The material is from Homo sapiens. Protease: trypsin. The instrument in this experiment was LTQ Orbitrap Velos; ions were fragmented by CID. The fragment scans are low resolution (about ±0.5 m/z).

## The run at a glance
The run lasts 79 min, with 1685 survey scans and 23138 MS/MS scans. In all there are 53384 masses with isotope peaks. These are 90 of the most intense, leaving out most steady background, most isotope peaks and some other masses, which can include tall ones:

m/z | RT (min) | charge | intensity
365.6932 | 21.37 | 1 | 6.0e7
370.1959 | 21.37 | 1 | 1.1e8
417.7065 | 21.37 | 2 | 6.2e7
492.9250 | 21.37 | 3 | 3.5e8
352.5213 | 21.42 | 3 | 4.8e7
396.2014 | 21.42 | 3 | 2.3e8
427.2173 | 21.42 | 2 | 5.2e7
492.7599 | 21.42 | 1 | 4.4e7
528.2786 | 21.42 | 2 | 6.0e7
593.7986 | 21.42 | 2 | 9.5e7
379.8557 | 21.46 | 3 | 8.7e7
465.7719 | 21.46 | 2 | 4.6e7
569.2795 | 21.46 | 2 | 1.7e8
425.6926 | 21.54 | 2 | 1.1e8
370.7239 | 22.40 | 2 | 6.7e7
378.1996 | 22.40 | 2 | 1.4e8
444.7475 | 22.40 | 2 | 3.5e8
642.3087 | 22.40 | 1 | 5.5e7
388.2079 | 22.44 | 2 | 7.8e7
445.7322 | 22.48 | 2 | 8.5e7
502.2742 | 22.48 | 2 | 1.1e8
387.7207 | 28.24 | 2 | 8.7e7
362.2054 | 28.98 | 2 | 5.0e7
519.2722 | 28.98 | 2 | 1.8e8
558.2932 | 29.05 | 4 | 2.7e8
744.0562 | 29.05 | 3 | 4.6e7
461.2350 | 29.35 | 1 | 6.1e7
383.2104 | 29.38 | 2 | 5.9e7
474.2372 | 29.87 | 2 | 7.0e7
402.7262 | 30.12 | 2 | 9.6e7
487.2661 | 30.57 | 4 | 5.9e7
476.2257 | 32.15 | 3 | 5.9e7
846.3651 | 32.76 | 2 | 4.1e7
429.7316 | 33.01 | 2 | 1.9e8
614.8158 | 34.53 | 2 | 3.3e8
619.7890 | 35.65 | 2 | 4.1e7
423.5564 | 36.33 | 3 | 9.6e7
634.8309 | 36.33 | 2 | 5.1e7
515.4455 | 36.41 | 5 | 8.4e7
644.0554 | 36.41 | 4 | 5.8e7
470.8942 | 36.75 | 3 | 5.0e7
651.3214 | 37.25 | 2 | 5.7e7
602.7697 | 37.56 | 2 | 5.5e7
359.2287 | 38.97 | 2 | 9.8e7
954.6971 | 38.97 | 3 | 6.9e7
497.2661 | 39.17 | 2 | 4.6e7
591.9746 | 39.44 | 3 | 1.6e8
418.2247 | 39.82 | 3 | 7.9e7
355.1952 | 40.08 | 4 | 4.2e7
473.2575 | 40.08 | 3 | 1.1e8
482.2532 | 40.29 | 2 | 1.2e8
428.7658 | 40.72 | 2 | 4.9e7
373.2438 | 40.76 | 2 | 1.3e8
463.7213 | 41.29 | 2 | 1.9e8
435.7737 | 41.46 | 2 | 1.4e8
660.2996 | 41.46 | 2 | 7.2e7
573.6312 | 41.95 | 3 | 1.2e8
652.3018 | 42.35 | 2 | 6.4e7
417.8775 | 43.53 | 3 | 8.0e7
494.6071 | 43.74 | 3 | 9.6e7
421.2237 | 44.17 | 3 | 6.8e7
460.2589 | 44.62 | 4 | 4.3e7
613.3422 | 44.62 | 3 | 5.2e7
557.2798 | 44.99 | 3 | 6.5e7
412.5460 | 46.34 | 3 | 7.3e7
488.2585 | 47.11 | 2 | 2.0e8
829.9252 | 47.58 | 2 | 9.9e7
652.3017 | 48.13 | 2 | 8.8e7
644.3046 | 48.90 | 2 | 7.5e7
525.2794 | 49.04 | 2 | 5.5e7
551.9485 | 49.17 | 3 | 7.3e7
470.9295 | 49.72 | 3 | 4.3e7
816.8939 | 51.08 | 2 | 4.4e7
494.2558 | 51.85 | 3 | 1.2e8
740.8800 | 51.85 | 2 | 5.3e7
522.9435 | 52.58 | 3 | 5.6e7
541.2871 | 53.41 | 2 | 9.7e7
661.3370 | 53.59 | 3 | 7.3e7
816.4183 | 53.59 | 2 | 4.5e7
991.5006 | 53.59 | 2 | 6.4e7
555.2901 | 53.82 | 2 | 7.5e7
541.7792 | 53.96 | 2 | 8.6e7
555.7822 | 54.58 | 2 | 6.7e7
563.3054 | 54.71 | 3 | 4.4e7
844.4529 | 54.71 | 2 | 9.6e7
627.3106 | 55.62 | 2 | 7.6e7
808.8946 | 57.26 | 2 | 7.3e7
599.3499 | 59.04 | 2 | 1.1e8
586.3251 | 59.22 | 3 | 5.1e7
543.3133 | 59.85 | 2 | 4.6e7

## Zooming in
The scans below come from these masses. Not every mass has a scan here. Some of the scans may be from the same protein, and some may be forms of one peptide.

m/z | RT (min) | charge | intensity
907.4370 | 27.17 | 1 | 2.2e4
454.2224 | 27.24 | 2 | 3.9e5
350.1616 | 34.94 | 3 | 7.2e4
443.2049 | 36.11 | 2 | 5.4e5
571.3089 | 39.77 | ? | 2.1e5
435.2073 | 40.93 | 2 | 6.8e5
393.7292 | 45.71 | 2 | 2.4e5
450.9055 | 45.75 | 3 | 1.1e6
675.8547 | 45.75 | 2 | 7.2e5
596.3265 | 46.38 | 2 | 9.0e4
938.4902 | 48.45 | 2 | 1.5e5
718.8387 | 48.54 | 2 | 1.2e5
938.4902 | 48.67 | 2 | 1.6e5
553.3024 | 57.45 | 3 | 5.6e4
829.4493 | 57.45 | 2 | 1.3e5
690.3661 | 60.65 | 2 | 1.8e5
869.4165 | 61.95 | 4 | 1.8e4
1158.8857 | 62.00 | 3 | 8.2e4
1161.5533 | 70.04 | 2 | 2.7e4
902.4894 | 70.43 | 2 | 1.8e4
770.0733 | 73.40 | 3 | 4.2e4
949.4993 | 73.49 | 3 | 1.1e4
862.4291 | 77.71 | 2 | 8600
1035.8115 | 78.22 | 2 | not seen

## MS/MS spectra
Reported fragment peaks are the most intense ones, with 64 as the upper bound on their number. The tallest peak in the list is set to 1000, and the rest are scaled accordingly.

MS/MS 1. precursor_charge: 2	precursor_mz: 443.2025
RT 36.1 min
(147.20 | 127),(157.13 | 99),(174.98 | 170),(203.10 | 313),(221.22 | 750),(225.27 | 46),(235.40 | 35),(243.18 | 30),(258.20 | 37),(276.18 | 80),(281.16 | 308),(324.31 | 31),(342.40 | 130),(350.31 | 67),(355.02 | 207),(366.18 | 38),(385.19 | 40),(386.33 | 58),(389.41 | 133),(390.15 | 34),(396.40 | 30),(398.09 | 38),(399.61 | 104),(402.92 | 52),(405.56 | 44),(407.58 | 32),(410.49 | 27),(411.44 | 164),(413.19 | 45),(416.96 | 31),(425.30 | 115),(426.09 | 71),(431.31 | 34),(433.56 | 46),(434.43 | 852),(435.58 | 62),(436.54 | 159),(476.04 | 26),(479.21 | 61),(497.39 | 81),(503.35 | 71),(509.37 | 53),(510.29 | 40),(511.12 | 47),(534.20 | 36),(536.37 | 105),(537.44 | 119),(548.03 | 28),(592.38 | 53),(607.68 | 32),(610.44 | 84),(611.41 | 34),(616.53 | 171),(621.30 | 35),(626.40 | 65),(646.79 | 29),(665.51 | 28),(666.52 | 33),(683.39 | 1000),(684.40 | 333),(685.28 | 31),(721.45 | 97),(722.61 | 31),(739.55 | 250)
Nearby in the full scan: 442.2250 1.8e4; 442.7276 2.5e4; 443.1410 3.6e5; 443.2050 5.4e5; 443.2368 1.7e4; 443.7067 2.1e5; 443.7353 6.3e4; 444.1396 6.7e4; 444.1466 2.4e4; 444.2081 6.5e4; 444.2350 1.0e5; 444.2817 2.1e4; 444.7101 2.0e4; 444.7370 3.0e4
Possible sequences:
  SDFM[+15.9949]LEK (almost certain, 99%)
Protein: Holliday junction recognition protein (HJURP, Q8NCD3)
Matched peaks: 147.20 = y1 | 174.98 = a2 | 203.10 = b2 | 258.20 = y2-H2O | 276.18 = y2 | 342.40 = y5++ | 350.31 = b3 | 389.41 = y3 | 434.43 = parent-H2O++ | 479.21 = b4-H2O | 497.39 = b4 | 536.37 = y4 | 592.38 = b5-H2O | 610.44 = b5 | 611.41 = b5 isotope | 665.51 = y5-H2O | 683.39 = y5 | 684.40 = y5 isotope | 721.45 = b6-H2O | 722.61 = b6-H2O isotope | 739.55 = b6

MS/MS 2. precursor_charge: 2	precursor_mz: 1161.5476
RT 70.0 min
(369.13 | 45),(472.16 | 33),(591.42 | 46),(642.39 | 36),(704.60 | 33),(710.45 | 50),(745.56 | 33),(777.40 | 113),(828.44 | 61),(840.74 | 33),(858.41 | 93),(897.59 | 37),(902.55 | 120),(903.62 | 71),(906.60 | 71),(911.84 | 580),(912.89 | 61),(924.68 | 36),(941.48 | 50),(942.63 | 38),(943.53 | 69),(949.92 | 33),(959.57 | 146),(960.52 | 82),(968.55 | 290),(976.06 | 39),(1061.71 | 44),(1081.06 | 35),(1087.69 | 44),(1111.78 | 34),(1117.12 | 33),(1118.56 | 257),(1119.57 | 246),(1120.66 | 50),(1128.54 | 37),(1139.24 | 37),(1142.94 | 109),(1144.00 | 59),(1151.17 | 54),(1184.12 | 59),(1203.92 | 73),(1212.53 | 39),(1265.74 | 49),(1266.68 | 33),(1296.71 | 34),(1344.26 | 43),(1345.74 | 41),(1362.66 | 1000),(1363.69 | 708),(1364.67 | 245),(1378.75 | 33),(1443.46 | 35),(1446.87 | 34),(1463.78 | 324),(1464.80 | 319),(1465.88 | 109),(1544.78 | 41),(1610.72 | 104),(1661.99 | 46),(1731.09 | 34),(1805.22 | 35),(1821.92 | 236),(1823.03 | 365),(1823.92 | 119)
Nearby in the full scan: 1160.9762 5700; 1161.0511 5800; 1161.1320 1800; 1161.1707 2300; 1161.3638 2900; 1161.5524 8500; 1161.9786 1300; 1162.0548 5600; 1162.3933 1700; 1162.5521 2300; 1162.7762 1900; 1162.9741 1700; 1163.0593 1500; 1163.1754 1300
Possible sequences:
  SLADLPNFTPFPDEWTVEDK at M+1 (highly likely, 90%)
Protein: REST corepressor 1 (RCOR1, Q9UKL0) (or a close relative)
Matched peaks: 369.13 = b4-H2O | 591.42 = y5 | 777.40 = y6 | 858.41 = b8 | 902.55 = y15-H2O++ | 906.60 = y7 | 911.84 = y15++ | 941.48 = b9-H2O | 959.57 = b9 | 960.52 = b9 isotope | 1118.56 = y9 | 1265.74 = y10 | 1266.68 = y10 isotope | 1345.74 = y11-NH3 | 1362.66 = y11 | 1363.69 = y11 isotope | 1463.78 = y12 | 1464.80 = y12 isotope | 1544.78 = b14 | 1610.72 = y13 | 1821.92 = y15

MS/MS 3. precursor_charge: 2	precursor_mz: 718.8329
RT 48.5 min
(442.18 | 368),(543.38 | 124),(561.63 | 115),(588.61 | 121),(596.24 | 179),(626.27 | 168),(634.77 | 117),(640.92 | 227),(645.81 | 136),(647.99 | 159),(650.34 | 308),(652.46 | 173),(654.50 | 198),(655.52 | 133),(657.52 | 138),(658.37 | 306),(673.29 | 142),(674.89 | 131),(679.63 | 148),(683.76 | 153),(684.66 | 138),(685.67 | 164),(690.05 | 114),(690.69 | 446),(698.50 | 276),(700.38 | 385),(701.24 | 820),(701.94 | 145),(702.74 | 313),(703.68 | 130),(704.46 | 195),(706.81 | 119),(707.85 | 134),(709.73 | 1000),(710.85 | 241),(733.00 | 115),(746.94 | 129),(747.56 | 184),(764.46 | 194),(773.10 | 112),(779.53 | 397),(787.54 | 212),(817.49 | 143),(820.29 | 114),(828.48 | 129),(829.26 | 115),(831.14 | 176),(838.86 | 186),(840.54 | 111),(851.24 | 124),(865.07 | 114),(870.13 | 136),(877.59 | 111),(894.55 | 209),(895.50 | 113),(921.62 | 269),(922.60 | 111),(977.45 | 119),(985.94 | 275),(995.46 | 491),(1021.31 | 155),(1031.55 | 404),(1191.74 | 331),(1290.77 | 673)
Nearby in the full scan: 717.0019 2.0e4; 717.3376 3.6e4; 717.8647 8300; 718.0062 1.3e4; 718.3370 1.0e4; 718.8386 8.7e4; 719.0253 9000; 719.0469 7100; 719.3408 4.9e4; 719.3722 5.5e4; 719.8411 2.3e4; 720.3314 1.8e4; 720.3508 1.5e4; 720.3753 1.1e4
Possible sequences:
  YNQPFEDTPVVQ (almost certain, 99%)
Protein: Holliday junction recognition protein (HJURP, Q8NCD3)
Matched peaks: 442.18 = y4 | 543.38 = y5 | 650.34 = b5 | 658.37 = y6 | 709.73 = parent-H2O++ | 779.53 = b6 | 787.54 = y7 | 894.55 = b7 | 895.50 = b7 isotope | 977.45 = b8-H2O | 995.46 = b8 | 1031.55 = y9 | 1191.74 = b10 | 1290.77 = b11

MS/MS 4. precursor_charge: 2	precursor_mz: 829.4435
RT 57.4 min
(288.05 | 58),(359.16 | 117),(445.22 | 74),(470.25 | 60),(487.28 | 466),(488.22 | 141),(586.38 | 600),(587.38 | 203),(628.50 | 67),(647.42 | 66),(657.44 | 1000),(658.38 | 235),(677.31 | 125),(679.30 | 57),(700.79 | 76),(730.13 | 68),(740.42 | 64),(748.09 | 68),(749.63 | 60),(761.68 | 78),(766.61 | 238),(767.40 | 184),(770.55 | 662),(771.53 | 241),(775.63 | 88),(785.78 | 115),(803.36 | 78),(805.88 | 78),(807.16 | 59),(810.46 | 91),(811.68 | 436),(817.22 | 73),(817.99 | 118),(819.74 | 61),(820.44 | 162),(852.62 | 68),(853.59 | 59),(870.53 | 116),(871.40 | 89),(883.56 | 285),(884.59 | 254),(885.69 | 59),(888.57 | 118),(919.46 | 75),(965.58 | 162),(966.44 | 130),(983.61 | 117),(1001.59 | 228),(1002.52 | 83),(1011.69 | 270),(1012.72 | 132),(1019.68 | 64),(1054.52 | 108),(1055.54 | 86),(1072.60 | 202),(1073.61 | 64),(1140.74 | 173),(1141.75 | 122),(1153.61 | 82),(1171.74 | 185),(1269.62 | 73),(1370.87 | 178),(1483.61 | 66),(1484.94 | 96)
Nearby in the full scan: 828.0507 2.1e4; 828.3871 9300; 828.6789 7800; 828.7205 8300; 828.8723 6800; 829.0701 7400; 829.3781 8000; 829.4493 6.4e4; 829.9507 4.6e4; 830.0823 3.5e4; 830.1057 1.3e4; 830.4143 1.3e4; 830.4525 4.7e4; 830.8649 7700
Possible sequences:
  WTTEEQLLAVQAIR (almost certain, 99%)
Protein: REST corepressor 1 (RCOR1, Q9UKL0)
Matched peaks: 288.05 = b2 | 359.16 = y3 | 470.25 = y4-NH3 | 487.28 = y4 | 488.22 = y4 isotope | 586.38 = y5 | 587.38 = y5 isotope | 647.42 = b5 | 657.44 = y6 | 658.38 = y6 isotope | 770.55 = y7 | 771.53 = y7 isotope | 820.44 = parent-H2O++ | 870.53 = b7-H2O | 883.56 = y8 | 888.57 = b7 | 983.61 = b8-H2O | 1001.59 = b8 | 1002.52 = b8 isotope | 1011.69 = y9 | 1012.72 = y9 isotope | 1054.52 = b9-H2O | 1072.60 = b9 | 1073.61 = b9 isotope | 1140.74 = y10 | 1141.75 = y10 isotope | 1153.61 = b10-H2O | 1171.74 = b10 | 1269.62 = y11 | 1370.87 = y12

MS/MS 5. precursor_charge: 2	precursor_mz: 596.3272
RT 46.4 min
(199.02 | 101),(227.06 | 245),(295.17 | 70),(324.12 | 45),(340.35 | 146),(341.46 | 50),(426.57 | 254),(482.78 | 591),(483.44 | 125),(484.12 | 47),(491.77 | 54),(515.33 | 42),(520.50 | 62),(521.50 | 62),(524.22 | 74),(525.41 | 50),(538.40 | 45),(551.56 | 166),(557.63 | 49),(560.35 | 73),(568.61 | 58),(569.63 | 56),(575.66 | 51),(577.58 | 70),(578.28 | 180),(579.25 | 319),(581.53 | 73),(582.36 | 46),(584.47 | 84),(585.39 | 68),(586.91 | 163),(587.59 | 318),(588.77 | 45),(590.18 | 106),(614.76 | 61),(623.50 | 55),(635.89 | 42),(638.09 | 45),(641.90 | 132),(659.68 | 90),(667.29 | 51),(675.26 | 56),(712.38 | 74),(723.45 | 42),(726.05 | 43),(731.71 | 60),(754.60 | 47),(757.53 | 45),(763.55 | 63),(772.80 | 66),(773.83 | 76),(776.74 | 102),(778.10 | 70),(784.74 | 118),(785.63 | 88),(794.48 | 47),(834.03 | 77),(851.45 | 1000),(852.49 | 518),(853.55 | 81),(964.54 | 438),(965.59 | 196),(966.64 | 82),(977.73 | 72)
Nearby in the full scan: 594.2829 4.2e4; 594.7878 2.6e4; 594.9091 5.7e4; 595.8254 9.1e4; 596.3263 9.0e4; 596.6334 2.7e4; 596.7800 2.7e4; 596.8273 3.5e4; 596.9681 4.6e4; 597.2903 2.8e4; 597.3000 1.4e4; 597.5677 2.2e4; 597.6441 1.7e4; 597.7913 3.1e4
Possible sequences: unassigned

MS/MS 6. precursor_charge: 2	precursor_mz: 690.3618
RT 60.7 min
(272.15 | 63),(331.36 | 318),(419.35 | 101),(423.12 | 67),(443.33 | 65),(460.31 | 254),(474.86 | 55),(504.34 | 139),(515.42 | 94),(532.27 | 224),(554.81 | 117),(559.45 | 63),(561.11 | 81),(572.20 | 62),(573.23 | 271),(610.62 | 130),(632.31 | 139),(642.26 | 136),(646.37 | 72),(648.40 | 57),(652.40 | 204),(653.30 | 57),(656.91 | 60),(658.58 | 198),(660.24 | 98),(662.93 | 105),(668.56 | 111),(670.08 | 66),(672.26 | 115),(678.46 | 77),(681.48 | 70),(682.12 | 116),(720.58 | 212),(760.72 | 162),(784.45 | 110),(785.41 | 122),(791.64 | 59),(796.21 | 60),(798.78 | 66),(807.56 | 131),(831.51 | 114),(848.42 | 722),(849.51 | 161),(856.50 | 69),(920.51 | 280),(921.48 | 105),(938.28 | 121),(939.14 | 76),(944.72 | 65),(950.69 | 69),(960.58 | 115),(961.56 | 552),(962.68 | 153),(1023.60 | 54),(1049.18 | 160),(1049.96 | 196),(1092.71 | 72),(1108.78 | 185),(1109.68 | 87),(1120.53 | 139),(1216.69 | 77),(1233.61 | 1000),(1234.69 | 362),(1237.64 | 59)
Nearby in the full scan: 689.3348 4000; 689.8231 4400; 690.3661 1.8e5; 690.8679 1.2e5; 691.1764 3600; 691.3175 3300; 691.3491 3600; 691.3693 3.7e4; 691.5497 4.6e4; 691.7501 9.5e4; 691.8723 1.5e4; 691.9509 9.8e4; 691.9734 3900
Possible sequences:
  AAEFLQM[+15.9949]LEAIK (almost certain, 99%)
Protein: Zinc finger protein 131 (ZNF131, P52739)
Matched peaks: 272.15 = b3 | 331.36 = y3 | 419.35 = b4 | 443.33 = y4-NH3 | 460.31 = y4 | 504.34 = a5 | 532.27 = b5 | 554.81 = y9++ | 573.23 = y5 | 642.26 = b6-H2O | 660.24 = b6 | 681.48 = parent-H2O++ | 720.58 = y6 | 807.56 = b7 | 831.51 = y7-NH3 | 848.42 = y7 | 849.51 = y7 isotope | 920.51 = b8 | 921.48 = b8 isotope | 961.56 = y8 | 962.68 = y8 isotope | 1108.78 = y9 | 1109.68 = y9 isotope | 1120.53 = b10 | 1216.69 = b11-NH3 | 1233.61 = b11 | 1234.69 = b11 isotope | 1237.64 = y10

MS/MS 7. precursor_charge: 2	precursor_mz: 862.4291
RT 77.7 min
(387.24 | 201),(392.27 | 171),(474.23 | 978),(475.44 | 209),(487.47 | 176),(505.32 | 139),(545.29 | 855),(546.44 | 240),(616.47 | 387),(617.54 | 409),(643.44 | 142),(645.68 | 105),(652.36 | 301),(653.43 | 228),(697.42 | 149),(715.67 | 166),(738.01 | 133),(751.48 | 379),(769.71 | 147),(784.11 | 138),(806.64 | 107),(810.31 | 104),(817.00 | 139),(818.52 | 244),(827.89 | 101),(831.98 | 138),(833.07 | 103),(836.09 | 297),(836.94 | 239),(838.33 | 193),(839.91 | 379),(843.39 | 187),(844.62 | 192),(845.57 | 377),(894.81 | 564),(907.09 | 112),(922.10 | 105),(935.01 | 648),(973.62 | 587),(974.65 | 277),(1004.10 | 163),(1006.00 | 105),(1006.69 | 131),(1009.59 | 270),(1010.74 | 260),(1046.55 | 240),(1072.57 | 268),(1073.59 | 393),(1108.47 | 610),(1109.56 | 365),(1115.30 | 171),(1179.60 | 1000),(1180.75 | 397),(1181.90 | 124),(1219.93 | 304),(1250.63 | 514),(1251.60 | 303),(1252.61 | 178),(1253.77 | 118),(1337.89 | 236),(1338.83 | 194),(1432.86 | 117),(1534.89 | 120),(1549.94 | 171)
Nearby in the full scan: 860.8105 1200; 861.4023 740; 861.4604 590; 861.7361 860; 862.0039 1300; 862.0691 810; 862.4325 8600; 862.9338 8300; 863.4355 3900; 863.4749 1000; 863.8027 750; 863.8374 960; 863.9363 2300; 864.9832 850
Possible sequences:
  [+42.0106]-M[+15.9949]DSLFVEEVAASLVR (almost certain, 99%)
Protein: Probable ubiquitin carboxyl-terminal hydrolase MINDY-4 (MINDY4, Q4G0A6)
Matched peaks: 387.24 = y3 | 392.27 = b3 | 474.23 = y4 | 487.47 = y9++ or b4-H2O | 505.32 = b4 | 545.29 = y5 | 546.44 = y5 isotope | 616.47 = y6 | 652.36 = b5 | 697.42 = y7-H2O | 715.67 = y7 | 751.48 = b6 | 844.62 = y8 | 973.62 = y9 | 974.65 = y9 isotope | 1009.59 = b8 | 1072.57 = y10 | 1108.47 = b9 | 1109.56 = b9 isotope | 1179.60 = b10 | 1180.75 = b10 isotope | 1219.93 = y11 | 1250.63 = b11 | 1251.60 = b11 isotope | 1432.86 = b13-H2O | 1534.89 = y14 | 1549.94 = b14

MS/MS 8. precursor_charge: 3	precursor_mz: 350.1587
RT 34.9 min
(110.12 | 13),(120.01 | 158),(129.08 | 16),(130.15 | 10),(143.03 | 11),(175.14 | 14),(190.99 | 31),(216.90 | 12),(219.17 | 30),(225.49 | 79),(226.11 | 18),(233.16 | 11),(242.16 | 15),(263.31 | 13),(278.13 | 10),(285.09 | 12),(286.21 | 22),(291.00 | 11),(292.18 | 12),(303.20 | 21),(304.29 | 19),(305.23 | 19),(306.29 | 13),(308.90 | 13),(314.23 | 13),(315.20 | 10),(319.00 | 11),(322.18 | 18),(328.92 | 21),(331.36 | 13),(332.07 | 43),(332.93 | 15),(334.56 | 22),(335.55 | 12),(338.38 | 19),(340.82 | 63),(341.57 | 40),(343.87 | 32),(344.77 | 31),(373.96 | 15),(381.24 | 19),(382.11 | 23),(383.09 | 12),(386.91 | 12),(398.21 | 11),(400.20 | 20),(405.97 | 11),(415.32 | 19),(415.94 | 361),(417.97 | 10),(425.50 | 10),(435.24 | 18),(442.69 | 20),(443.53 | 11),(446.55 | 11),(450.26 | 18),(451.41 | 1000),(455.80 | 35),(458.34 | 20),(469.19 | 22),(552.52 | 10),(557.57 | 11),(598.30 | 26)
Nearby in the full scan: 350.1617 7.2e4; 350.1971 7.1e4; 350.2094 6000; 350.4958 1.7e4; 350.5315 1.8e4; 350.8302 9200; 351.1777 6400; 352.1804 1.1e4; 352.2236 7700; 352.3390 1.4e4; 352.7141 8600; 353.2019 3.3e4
Possible sequences:
  EHLAM[+15.9949]M[+15.9949]ER (about even, 55%)
  something else (about even, 45%)
Protein: Dual specificity protein kinase CLK1 (CLK1, P49759) (or a close relative), if the peptide is right
Matched peaks: 286.21 = y2-H2O | 451.41 = y3 or b4

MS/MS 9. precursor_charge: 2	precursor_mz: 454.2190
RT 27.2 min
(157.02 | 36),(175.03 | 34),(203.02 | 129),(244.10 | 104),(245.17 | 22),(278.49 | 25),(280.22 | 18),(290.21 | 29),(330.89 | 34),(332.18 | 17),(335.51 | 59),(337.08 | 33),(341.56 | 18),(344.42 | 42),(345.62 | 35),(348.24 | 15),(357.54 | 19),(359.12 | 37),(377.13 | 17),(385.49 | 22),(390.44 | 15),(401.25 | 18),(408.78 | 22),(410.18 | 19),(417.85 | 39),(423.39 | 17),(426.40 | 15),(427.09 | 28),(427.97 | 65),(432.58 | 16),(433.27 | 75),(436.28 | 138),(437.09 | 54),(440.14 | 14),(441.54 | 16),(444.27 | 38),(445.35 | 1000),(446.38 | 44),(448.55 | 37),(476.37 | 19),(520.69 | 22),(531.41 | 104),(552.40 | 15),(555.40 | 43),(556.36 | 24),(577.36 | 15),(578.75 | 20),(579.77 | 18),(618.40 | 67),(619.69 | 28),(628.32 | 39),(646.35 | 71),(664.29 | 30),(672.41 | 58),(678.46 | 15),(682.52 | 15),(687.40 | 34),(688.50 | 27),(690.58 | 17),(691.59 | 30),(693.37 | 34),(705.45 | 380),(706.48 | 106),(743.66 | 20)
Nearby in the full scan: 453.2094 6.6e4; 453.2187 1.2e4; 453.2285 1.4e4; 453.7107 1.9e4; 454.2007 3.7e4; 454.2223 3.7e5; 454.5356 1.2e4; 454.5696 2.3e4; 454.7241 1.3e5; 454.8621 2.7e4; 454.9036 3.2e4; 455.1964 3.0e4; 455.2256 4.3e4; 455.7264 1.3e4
Possible sequences:
  SDSSSSLPK (almost certain, 99%)
Protein: Holliday junction recognition protein (HJURP, Q8NCD3)
Matched peaks: 175.03 = a2 | 203.02 = b2 | 244.10 = y2 | 290.21 = b3 | 359.12 = b4-H2O | 436.28 = a5 | 444.27 = y4 | 445.35 = parent-H2O++ | 531.41 = y5 | 618.40 = y6 | 646.35 = b7-H2O | 664.29 = b7 | 687.40 = y7-H2O | 705.45 = y7 | 706.48 = y7 isotope

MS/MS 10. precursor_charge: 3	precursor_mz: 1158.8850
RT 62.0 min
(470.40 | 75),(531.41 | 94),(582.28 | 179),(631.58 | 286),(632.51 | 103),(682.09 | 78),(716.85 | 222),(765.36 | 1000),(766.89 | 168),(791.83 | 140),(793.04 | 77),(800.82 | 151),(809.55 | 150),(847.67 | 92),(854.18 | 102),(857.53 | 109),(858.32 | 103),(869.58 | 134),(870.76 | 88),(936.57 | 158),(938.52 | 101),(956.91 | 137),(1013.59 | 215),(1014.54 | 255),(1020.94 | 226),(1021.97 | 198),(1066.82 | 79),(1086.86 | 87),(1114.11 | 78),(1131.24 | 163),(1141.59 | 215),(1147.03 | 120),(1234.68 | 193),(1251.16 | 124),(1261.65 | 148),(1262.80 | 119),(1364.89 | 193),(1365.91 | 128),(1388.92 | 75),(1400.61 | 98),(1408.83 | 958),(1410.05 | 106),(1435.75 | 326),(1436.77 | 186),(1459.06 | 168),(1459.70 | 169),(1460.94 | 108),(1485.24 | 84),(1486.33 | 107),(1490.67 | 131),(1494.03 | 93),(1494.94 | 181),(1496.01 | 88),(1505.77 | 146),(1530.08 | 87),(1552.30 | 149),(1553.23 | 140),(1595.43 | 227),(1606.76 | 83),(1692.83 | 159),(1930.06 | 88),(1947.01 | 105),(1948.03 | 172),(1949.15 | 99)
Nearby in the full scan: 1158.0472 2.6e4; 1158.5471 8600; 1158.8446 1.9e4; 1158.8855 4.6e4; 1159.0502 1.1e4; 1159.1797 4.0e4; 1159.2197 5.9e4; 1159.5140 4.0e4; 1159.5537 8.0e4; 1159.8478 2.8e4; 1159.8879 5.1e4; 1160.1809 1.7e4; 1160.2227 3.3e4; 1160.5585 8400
Possible sequences:
  SGEVDATSDQEESVAWALAPAVPQS[+79.9663]PLKNELR (highly likely, 95%)
Protein: Holliday junction recognition protein (HJURP, Q8NCD3)
Matched peaks: 531.41 = y4 | 631.58 = y10++ | 765.36 = y13++ | 869.58 = y7 | 870.76 = y7 isotope | 936.57 = y17-H3PO4++ | 938.52 = y8-H3PO4 or b18++ | 1013.59 = b20-H2O++ | 1020.94 = y18++ | 1066.82 = y9-H3PO4 | 1114.11 = y20++ | 1147.03 = b23-H2O++ | 1261.65 = y10 | 1364.89 = y24++ | 1408.83 = b27++ | 1459.06 = y26++ | 1485.24 = y27-H2O++ | 1505.77 = b15 | 1530.08 = b29++ | 1947.01 = b19

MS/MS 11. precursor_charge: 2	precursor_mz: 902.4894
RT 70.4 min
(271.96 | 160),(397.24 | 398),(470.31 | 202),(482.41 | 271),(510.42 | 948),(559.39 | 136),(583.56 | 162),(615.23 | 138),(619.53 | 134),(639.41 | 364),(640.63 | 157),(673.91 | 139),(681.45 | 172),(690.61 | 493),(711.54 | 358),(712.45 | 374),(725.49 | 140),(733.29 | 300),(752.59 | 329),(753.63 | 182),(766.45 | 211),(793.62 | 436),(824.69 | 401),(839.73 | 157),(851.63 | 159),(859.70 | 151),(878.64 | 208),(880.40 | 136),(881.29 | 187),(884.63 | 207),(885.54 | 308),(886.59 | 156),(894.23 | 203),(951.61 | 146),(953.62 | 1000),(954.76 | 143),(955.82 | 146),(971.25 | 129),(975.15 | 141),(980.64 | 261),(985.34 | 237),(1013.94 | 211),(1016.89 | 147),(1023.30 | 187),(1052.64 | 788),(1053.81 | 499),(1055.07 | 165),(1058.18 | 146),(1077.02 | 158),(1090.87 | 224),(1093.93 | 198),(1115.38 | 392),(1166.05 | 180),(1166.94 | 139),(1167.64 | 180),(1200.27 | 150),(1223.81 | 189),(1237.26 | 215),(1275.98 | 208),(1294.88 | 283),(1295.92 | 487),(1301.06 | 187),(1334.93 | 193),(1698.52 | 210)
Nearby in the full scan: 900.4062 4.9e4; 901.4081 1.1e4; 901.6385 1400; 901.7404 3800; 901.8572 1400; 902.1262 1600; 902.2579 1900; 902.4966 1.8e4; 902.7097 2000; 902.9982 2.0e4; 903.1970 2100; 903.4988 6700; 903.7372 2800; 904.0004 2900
Possible sequences:
  [-17.0265]-QVEGIEIVELQLSHVK (almost certain, 99%)
Protein: Zinc finger protein 131 (ZNF131, P52739)
Matched peaks: 397.24 = b4 | 470.31 = y4 | 482.41 = a5 | 510.42 = b5 | 583.56 = y5 | 639.41 = b6 | 711.54 = y6 | 733.29 = y13++ | 752.59 = b7 | 753.63 = b7 isotope | 824.69 = y7 | 851.63 = b8 | 953.62 = y8 | 954.76 = y8 isotope | 980.64 = b9 | 1052.64 = y9 | 1053.81 = y9 isotope | 1294.88 = y11 | 1334.93 = b12

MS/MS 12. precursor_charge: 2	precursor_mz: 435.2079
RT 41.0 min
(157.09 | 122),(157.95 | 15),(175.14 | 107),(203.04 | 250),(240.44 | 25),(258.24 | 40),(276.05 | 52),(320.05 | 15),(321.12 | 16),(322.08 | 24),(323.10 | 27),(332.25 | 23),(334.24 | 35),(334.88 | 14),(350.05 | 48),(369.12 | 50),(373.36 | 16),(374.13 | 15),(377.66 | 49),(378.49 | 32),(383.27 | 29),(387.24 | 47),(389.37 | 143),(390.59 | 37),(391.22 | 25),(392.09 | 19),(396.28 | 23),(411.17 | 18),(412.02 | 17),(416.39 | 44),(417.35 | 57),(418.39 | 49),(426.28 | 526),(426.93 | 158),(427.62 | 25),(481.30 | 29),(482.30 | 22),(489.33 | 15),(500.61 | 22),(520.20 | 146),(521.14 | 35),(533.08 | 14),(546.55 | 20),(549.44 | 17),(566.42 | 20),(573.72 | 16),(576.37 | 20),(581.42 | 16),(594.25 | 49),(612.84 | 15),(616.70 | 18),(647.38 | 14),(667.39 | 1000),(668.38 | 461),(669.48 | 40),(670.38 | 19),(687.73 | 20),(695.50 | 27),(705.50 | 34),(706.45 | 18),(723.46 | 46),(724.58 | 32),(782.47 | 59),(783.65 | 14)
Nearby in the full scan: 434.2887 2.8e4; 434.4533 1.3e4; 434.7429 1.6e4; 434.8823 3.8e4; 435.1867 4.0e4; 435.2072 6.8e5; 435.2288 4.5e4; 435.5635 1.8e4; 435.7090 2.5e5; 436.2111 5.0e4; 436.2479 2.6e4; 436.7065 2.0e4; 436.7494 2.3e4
Compared with scan 1, this peptide measures about 15.99 Da lighter. The peaks in common include that scan's b2, b3, y2 and y3. Shifted by that mass: scan 1's b4 to 481.30, b5 to 594.25, b6 to 723.46, y4 to 520.20, y5 to 667.39.
Possible sequences:
  SDFMLEK (almost certain, 99%)
Protein: Holliday junction recognition protein (HJURP, Q8NCD3)
Matched peaks: 175.14 = a2 | 203.04 = b2 | 258.24 = y2-H2O | 276.05 = y2 | 322.08 = a3 | 332.25 = b3-H2O | 350.05 = b3 | 389.37 = y3 | 426.28 = parent-H2O++ | 481.30 = b4 | 520.20 = y4 | 521.14 = y4 isotope | 576.37 = b5-H2O | 594.25 = b5 | 667.39 = y5 | 668.38 = y5 isotope | 723.46 = b6 | 782.47 = y6 | 783.65 = y6 isotope

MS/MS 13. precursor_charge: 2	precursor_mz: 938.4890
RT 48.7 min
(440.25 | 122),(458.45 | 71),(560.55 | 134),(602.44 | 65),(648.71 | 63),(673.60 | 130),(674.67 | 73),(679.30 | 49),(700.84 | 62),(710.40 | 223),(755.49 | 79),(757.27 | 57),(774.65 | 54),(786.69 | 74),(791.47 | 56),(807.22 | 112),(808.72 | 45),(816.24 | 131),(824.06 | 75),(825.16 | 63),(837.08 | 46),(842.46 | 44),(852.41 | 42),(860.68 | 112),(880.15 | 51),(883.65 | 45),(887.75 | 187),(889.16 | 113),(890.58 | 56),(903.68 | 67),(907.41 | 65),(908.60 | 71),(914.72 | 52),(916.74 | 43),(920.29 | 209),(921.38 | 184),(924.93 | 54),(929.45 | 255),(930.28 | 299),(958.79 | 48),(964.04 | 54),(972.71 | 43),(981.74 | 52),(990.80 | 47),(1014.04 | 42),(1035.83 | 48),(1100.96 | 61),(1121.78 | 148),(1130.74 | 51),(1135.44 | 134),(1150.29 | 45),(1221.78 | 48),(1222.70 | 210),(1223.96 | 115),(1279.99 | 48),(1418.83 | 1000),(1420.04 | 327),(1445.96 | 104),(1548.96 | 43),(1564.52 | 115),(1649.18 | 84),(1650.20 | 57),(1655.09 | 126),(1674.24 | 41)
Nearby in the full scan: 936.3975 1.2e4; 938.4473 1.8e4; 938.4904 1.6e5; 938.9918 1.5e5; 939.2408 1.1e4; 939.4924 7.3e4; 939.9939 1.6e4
Possible sequences:
  VQTEPVTSM[+15.9949]TIIEQVGK (almost certain, 99%)
Protein: Zinc finger protein 131 (ZNF131, P52739)
Matched peaks: 440.25 = b4-H2O | 458.45 = b4 | 560.55 = y5 | 673.60 = y6 | 674.67 = y6 isotope | 755.49 = b7 | 774.65 = y14++ | 786.69 = y7 | 816.24 = y15-H2O++ | 842.46 = b8 | 887.75 = y8 | 889.16 = y16++ | 929.45 = parent-H2O++ | 972.71 = b9-NH3 | 1121.78 = y10 | 1222.70 = y11 | 1418.83 = y13 | 1445.96 = b13 | 1649.18 = y15 | 1650.20 = y15 isotope | 1655.09 = b15-H2O

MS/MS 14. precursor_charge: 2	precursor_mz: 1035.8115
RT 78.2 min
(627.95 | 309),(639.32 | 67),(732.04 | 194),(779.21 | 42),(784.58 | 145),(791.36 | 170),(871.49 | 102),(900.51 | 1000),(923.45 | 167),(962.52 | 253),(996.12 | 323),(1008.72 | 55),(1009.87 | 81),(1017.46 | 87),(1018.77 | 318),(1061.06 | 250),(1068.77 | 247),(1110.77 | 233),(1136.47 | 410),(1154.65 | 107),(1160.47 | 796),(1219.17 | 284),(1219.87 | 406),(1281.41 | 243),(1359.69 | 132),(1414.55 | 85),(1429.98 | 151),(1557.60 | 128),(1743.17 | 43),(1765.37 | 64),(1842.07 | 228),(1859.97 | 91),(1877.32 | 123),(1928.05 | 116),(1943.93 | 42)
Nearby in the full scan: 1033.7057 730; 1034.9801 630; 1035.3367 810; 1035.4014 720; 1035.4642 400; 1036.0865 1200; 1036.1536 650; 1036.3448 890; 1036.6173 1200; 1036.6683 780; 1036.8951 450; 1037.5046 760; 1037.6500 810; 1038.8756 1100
Possible sequences: none found

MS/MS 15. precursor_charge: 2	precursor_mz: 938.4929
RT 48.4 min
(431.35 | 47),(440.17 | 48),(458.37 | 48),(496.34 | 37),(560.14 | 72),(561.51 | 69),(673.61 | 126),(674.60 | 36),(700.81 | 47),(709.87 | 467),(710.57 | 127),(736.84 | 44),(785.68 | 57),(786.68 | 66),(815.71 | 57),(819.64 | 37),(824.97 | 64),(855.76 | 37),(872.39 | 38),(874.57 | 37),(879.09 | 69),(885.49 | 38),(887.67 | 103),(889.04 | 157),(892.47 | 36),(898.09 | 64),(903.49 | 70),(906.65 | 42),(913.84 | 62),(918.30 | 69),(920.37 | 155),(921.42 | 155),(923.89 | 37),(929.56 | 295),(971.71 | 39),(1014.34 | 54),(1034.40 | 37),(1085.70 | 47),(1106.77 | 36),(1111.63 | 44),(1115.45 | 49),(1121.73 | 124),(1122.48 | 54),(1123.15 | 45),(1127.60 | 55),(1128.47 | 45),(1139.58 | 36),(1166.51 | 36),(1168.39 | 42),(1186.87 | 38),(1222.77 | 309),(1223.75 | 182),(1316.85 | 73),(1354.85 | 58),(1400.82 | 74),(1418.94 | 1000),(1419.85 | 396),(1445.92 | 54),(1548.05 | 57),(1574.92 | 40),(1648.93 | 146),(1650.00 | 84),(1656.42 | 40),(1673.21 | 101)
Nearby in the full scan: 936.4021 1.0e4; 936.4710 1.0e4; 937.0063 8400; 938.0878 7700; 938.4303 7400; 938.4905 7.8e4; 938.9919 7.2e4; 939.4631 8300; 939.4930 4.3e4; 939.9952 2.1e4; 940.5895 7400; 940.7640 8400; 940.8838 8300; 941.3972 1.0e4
The same precursor as scan 13 and at about the same time. Recurring here: that scan's y6, y7, y8, y10, y11, y13, y15 and y16++.
Possible sequences:
  VQTEPVTSM[+15.9949]TIIEQVGK (almost certain, 99%)
Protein: Zinc finger protein 131 (ZNF131, P52739)
Matched peaks: 431.35 = y4 | 458.37 = b4 | 561.51 = y10++ | 673.61 = y6 | 674.60 = y6 isotope | 709.87 = y13++ | 786.68 = y7 | 887.67 = y8 | 889.04 = y16++ | 929.56 = parent-H2O++ | 971.71 = b9-H2O | 1121.73 = y10 | 1222.77 = y11 | 1223.75 = y11 isotope | 1316.85 = b12 | 1400.82 = y13-H2O | 1418.94 = y13 | 1419.85 = y13 isotope | 1445.92 = b13 | 1548.05 = y14 | 1648.93 = y15 | 1650.00 = y15 isotope

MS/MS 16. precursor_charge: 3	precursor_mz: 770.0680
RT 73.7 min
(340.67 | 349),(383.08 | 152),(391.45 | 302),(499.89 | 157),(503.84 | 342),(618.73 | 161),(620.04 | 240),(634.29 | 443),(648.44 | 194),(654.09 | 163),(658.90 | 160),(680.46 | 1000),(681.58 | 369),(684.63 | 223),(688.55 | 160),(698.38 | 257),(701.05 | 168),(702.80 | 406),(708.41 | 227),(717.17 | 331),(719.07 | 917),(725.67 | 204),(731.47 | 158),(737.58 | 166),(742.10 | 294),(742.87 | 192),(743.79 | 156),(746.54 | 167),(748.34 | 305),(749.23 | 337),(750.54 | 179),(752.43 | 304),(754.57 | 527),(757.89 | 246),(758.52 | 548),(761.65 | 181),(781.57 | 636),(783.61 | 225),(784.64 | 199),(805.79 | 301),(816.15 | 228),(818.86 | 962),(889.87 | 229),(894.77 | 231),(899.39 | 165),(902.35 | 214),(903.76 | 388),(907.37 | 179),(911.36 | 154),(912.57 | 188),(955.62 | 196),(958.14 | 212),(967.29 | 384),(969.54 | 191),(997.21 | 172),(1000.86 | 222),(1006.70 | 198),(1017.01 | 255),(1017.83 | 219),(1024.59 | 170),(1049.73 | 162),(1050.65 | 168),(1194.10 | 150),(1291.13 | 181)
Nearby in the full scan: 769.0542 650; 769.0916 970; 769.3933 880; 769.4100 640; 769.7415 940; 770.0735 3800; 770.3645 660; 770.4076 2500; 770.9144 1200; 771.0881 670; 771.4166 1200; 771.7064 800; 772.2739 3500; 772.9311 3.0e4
Possible sequences: no peptide assigned

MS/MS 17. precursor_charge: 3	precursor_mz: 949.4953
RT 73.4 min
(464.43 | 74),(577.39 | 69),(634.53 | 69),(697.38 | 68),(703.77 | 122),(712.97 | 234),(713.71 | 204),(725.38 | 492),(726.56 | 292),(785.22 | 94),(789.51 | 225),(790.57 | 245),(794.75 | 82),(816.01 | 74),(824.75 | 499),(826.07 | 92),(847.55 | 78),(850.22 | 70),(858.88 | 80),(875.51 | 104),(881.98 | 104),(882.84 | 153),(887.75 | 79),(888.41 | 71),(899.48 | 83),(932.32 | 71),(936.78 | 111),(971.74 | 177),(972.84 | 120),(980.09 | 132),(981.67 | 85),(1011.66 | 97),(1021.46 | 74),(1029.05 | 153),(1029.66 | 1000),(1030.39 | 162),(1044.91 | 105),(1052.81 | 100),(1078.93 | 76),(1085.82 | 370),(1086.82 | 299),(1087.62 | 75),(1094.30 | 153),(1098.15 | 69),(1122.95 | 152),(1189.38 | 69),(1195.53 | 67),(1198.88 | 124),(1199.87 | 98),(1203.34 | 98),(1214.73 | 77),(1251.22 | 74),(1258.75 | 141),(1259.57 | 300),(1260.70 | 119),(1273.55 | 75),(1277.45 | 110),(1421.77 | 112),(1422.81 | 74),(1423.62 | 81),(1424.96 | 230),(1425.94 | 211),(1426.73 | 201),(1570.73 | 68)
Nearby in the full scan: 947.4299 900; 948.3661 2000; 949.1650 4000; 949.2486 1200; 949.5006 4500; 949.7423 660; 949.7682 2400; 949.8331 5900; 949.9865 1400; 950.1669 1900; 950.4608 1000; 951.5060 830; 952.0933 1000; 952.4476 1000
Possible sequences:
  VSDKVM[+15.9949]IPQDEYPEINFVGLLIGPR at M+1 (more likely than not, 65%)
  VSDKVM[+15.9949]IPQDEYPEIN[+0.9840]FVGLLIGPR (less likely, 15%)
  VSDKVM[+15.9949]IPQ[+0.9840]DEYPEINFVGLLIGPR (less likely, 5%)
Protein: Splicing factor 1 (SF1, Q15637)
Matched peaks, assuming the first: 712.97 = y13++ | 789.51 = b7 | 794.75 = y14++ | 824.75 = y8 or b14++ | 850.22 = y15-H2O++ | 971.74 = y9 | 972.84 = y9 isotope | 1011.66 = b17++ | 1029.05 = y18++ | 1085.82 = y10 | 1086.82 = y10 isotope | 1198.88 = y11 | 1199.87 = y11 isotope | 1258.75 = b11 | 1259.57 = b22++ | 1421.77 = b12 | 1422.81 = b12 isotope | 1424.96 = y13 | 1425.94 = y13 isotope

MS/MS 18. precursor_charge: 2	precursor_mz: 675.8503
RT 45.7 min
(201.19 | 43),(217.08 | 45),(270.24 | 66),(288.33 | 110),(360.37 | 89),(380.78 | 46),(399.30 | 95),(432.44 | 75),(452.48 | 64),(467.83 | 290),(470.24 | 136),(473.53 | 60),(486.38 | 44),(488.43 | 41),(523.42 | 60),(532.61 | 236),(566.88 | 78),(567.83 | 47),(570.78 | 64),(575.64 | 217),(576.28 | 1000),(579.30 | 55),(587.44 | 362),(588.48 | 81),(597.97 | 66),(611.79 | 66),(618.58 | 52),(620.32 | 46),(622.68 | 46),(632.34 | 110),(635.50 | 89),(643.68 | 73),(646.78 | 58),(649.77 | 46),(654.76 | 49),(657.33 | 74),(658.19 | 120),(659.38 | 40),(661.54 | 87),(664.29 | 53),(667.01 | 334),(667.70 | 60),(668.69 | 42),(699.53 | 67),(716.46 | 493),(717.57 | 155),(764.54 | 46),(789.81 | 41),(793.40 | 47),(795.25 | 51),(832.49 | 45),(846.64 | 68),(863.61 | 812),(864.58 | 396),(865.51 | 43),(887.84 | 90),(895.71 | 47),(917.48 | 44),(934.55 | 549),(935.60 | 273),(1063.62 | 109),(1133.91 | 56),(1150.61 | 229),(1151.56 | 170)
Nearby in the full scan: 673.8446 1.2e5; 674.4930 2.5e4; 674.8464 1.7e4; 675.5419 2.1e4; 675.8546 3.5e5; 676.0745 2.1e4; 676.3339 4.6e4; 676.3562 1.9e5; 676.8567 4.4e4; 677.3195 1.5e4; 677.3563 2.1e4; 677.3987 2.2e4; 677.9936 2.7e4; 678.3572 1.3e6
Possible sequences:
  SLSEAFENLGKR (almost certain, 99%)
Protein: Holliday junction recognition protein (HJURP, Q8NCD3)
Matched peaks: 201.19 = b2 | 270.24 = b3-H2O | 288.33 = b3 | 360.37 = y3 | 399.30 = b4-H2O | 432.44 = y7++ | 467.83 = y8++ | 470.24 = b5-H2O | 473.53 = y4 | 488.43 = b5 | 532.61 = y9++ | 576.28 = y10++ | 587.44 = y5 | 588.48 = y5 isotope | 632.34 = y11++ | 635.50 = b6 | 667.01 = parent-H2O++ | 699.53 = y6-NH3 | 716.46 = y6 | 717.57 = y6 isotope | 764.54 = b7 | 863.61 = y7 | 864.58 = y7 isotope | 917.48 = y8-NH3 | 934.55 = y8 | 935.60 = y8 isotope | 1063.62 = y9 | 1150.61 = y10 | 1151.56 = y10 isotope

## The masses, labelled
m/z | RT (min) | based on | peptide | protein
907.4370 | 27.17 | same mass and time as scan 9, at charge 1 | SDSSSSLPK | HJURP
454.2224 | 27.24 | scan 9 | SDSSSSLPK | HJURP
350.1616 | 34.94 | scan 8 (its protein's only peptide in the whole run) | EHLAM[+15.9949]M[+15.9949]ER (uncertain) | CLK1 (or a close relative), if the peptide is right (rests on one peptide)
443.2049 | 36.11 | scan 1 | SDFM[+15.9949]LEK | HJURP
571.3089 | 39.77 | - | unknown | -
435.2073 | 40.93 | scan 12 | SDFMLEK | HJURP
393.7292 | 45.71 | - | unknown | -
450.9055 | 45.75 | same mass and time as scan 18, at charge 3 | SLSEAFENLGKR | HJURP
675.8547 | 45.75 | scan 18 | SLSEAFENLGKR | HJURP
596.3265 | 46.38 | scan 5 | unknown | -
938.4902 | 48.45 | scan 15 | VQTEPVTSM[+15.9949]TIIEQVGK | ZNF131
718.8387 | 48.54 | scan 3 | YNQPFEDTPVVQ | HJURP
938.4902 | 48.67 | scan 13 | VQTEPVTSM[+15.9949]TIIEQVGK | ZNF131
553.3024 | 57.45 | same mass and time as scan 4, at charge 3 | WTTEEQLLAVQAIR | RCOR1
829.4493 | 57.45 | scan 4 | WTTEEQLLAVQAIR | RCOR1
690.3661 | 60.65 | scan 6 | AAEFLQM[+15.9949]LEAIK | ZNF131
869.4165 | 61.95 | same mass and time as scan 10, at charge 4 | SGEVDATSDQEESVAWALAPAVPQS[+79.9663]PLKNELR | HJURP
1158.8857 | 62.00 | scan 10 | SGEVDATSDQEESVAWALAPAVPQS[+79.9663]PLKNELR | HJURP
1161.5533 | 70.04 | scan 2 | SLADLPNFTPFPDEWTVEDK at M+1 | RCOR1 (or a close relative)
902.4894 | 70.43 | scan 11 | [-17.0265]-QVEGIEIVELQLSHVK | ZNF131
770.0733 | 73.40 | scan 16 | unknown | -
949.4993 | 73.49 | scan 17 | VSDKVM[+15.9949]IPQDEYPEINFVGLLIGPR at M+1 (modification uncertain) | SF1
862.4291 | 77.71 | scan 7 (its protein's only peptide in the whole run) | [+42.0106]-M[+15.9949]DSLFVEEVAASLVR | MINDY4 (rests on one peptide)
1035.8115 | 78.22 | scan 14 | unknown | -

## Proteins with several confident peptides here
- Scans 1, 3, 9, 10, 12 and 18: 5 peptides of Holliday junction recognition protein (HJURP, Q8NCD3). These scans cover residues 40-51, 116-147, 496-507, 518-526 and 736-742 of its 748 residues.
- Scans 2 and 4: 2 peptides of REST corepressor 1 (RCOR1, Q9UKL0). These scans cover residues 181-200 and 386-399 of its 485 residues. 1 of the peptides could also come from a close relative.
- Scans 6, 11, 13 and 15: 3 peptides of Zinc finger protein 131 (ZNF131, P52739). These scans cover residues 108-119, 243-258 and 461-477 of its 623 residues.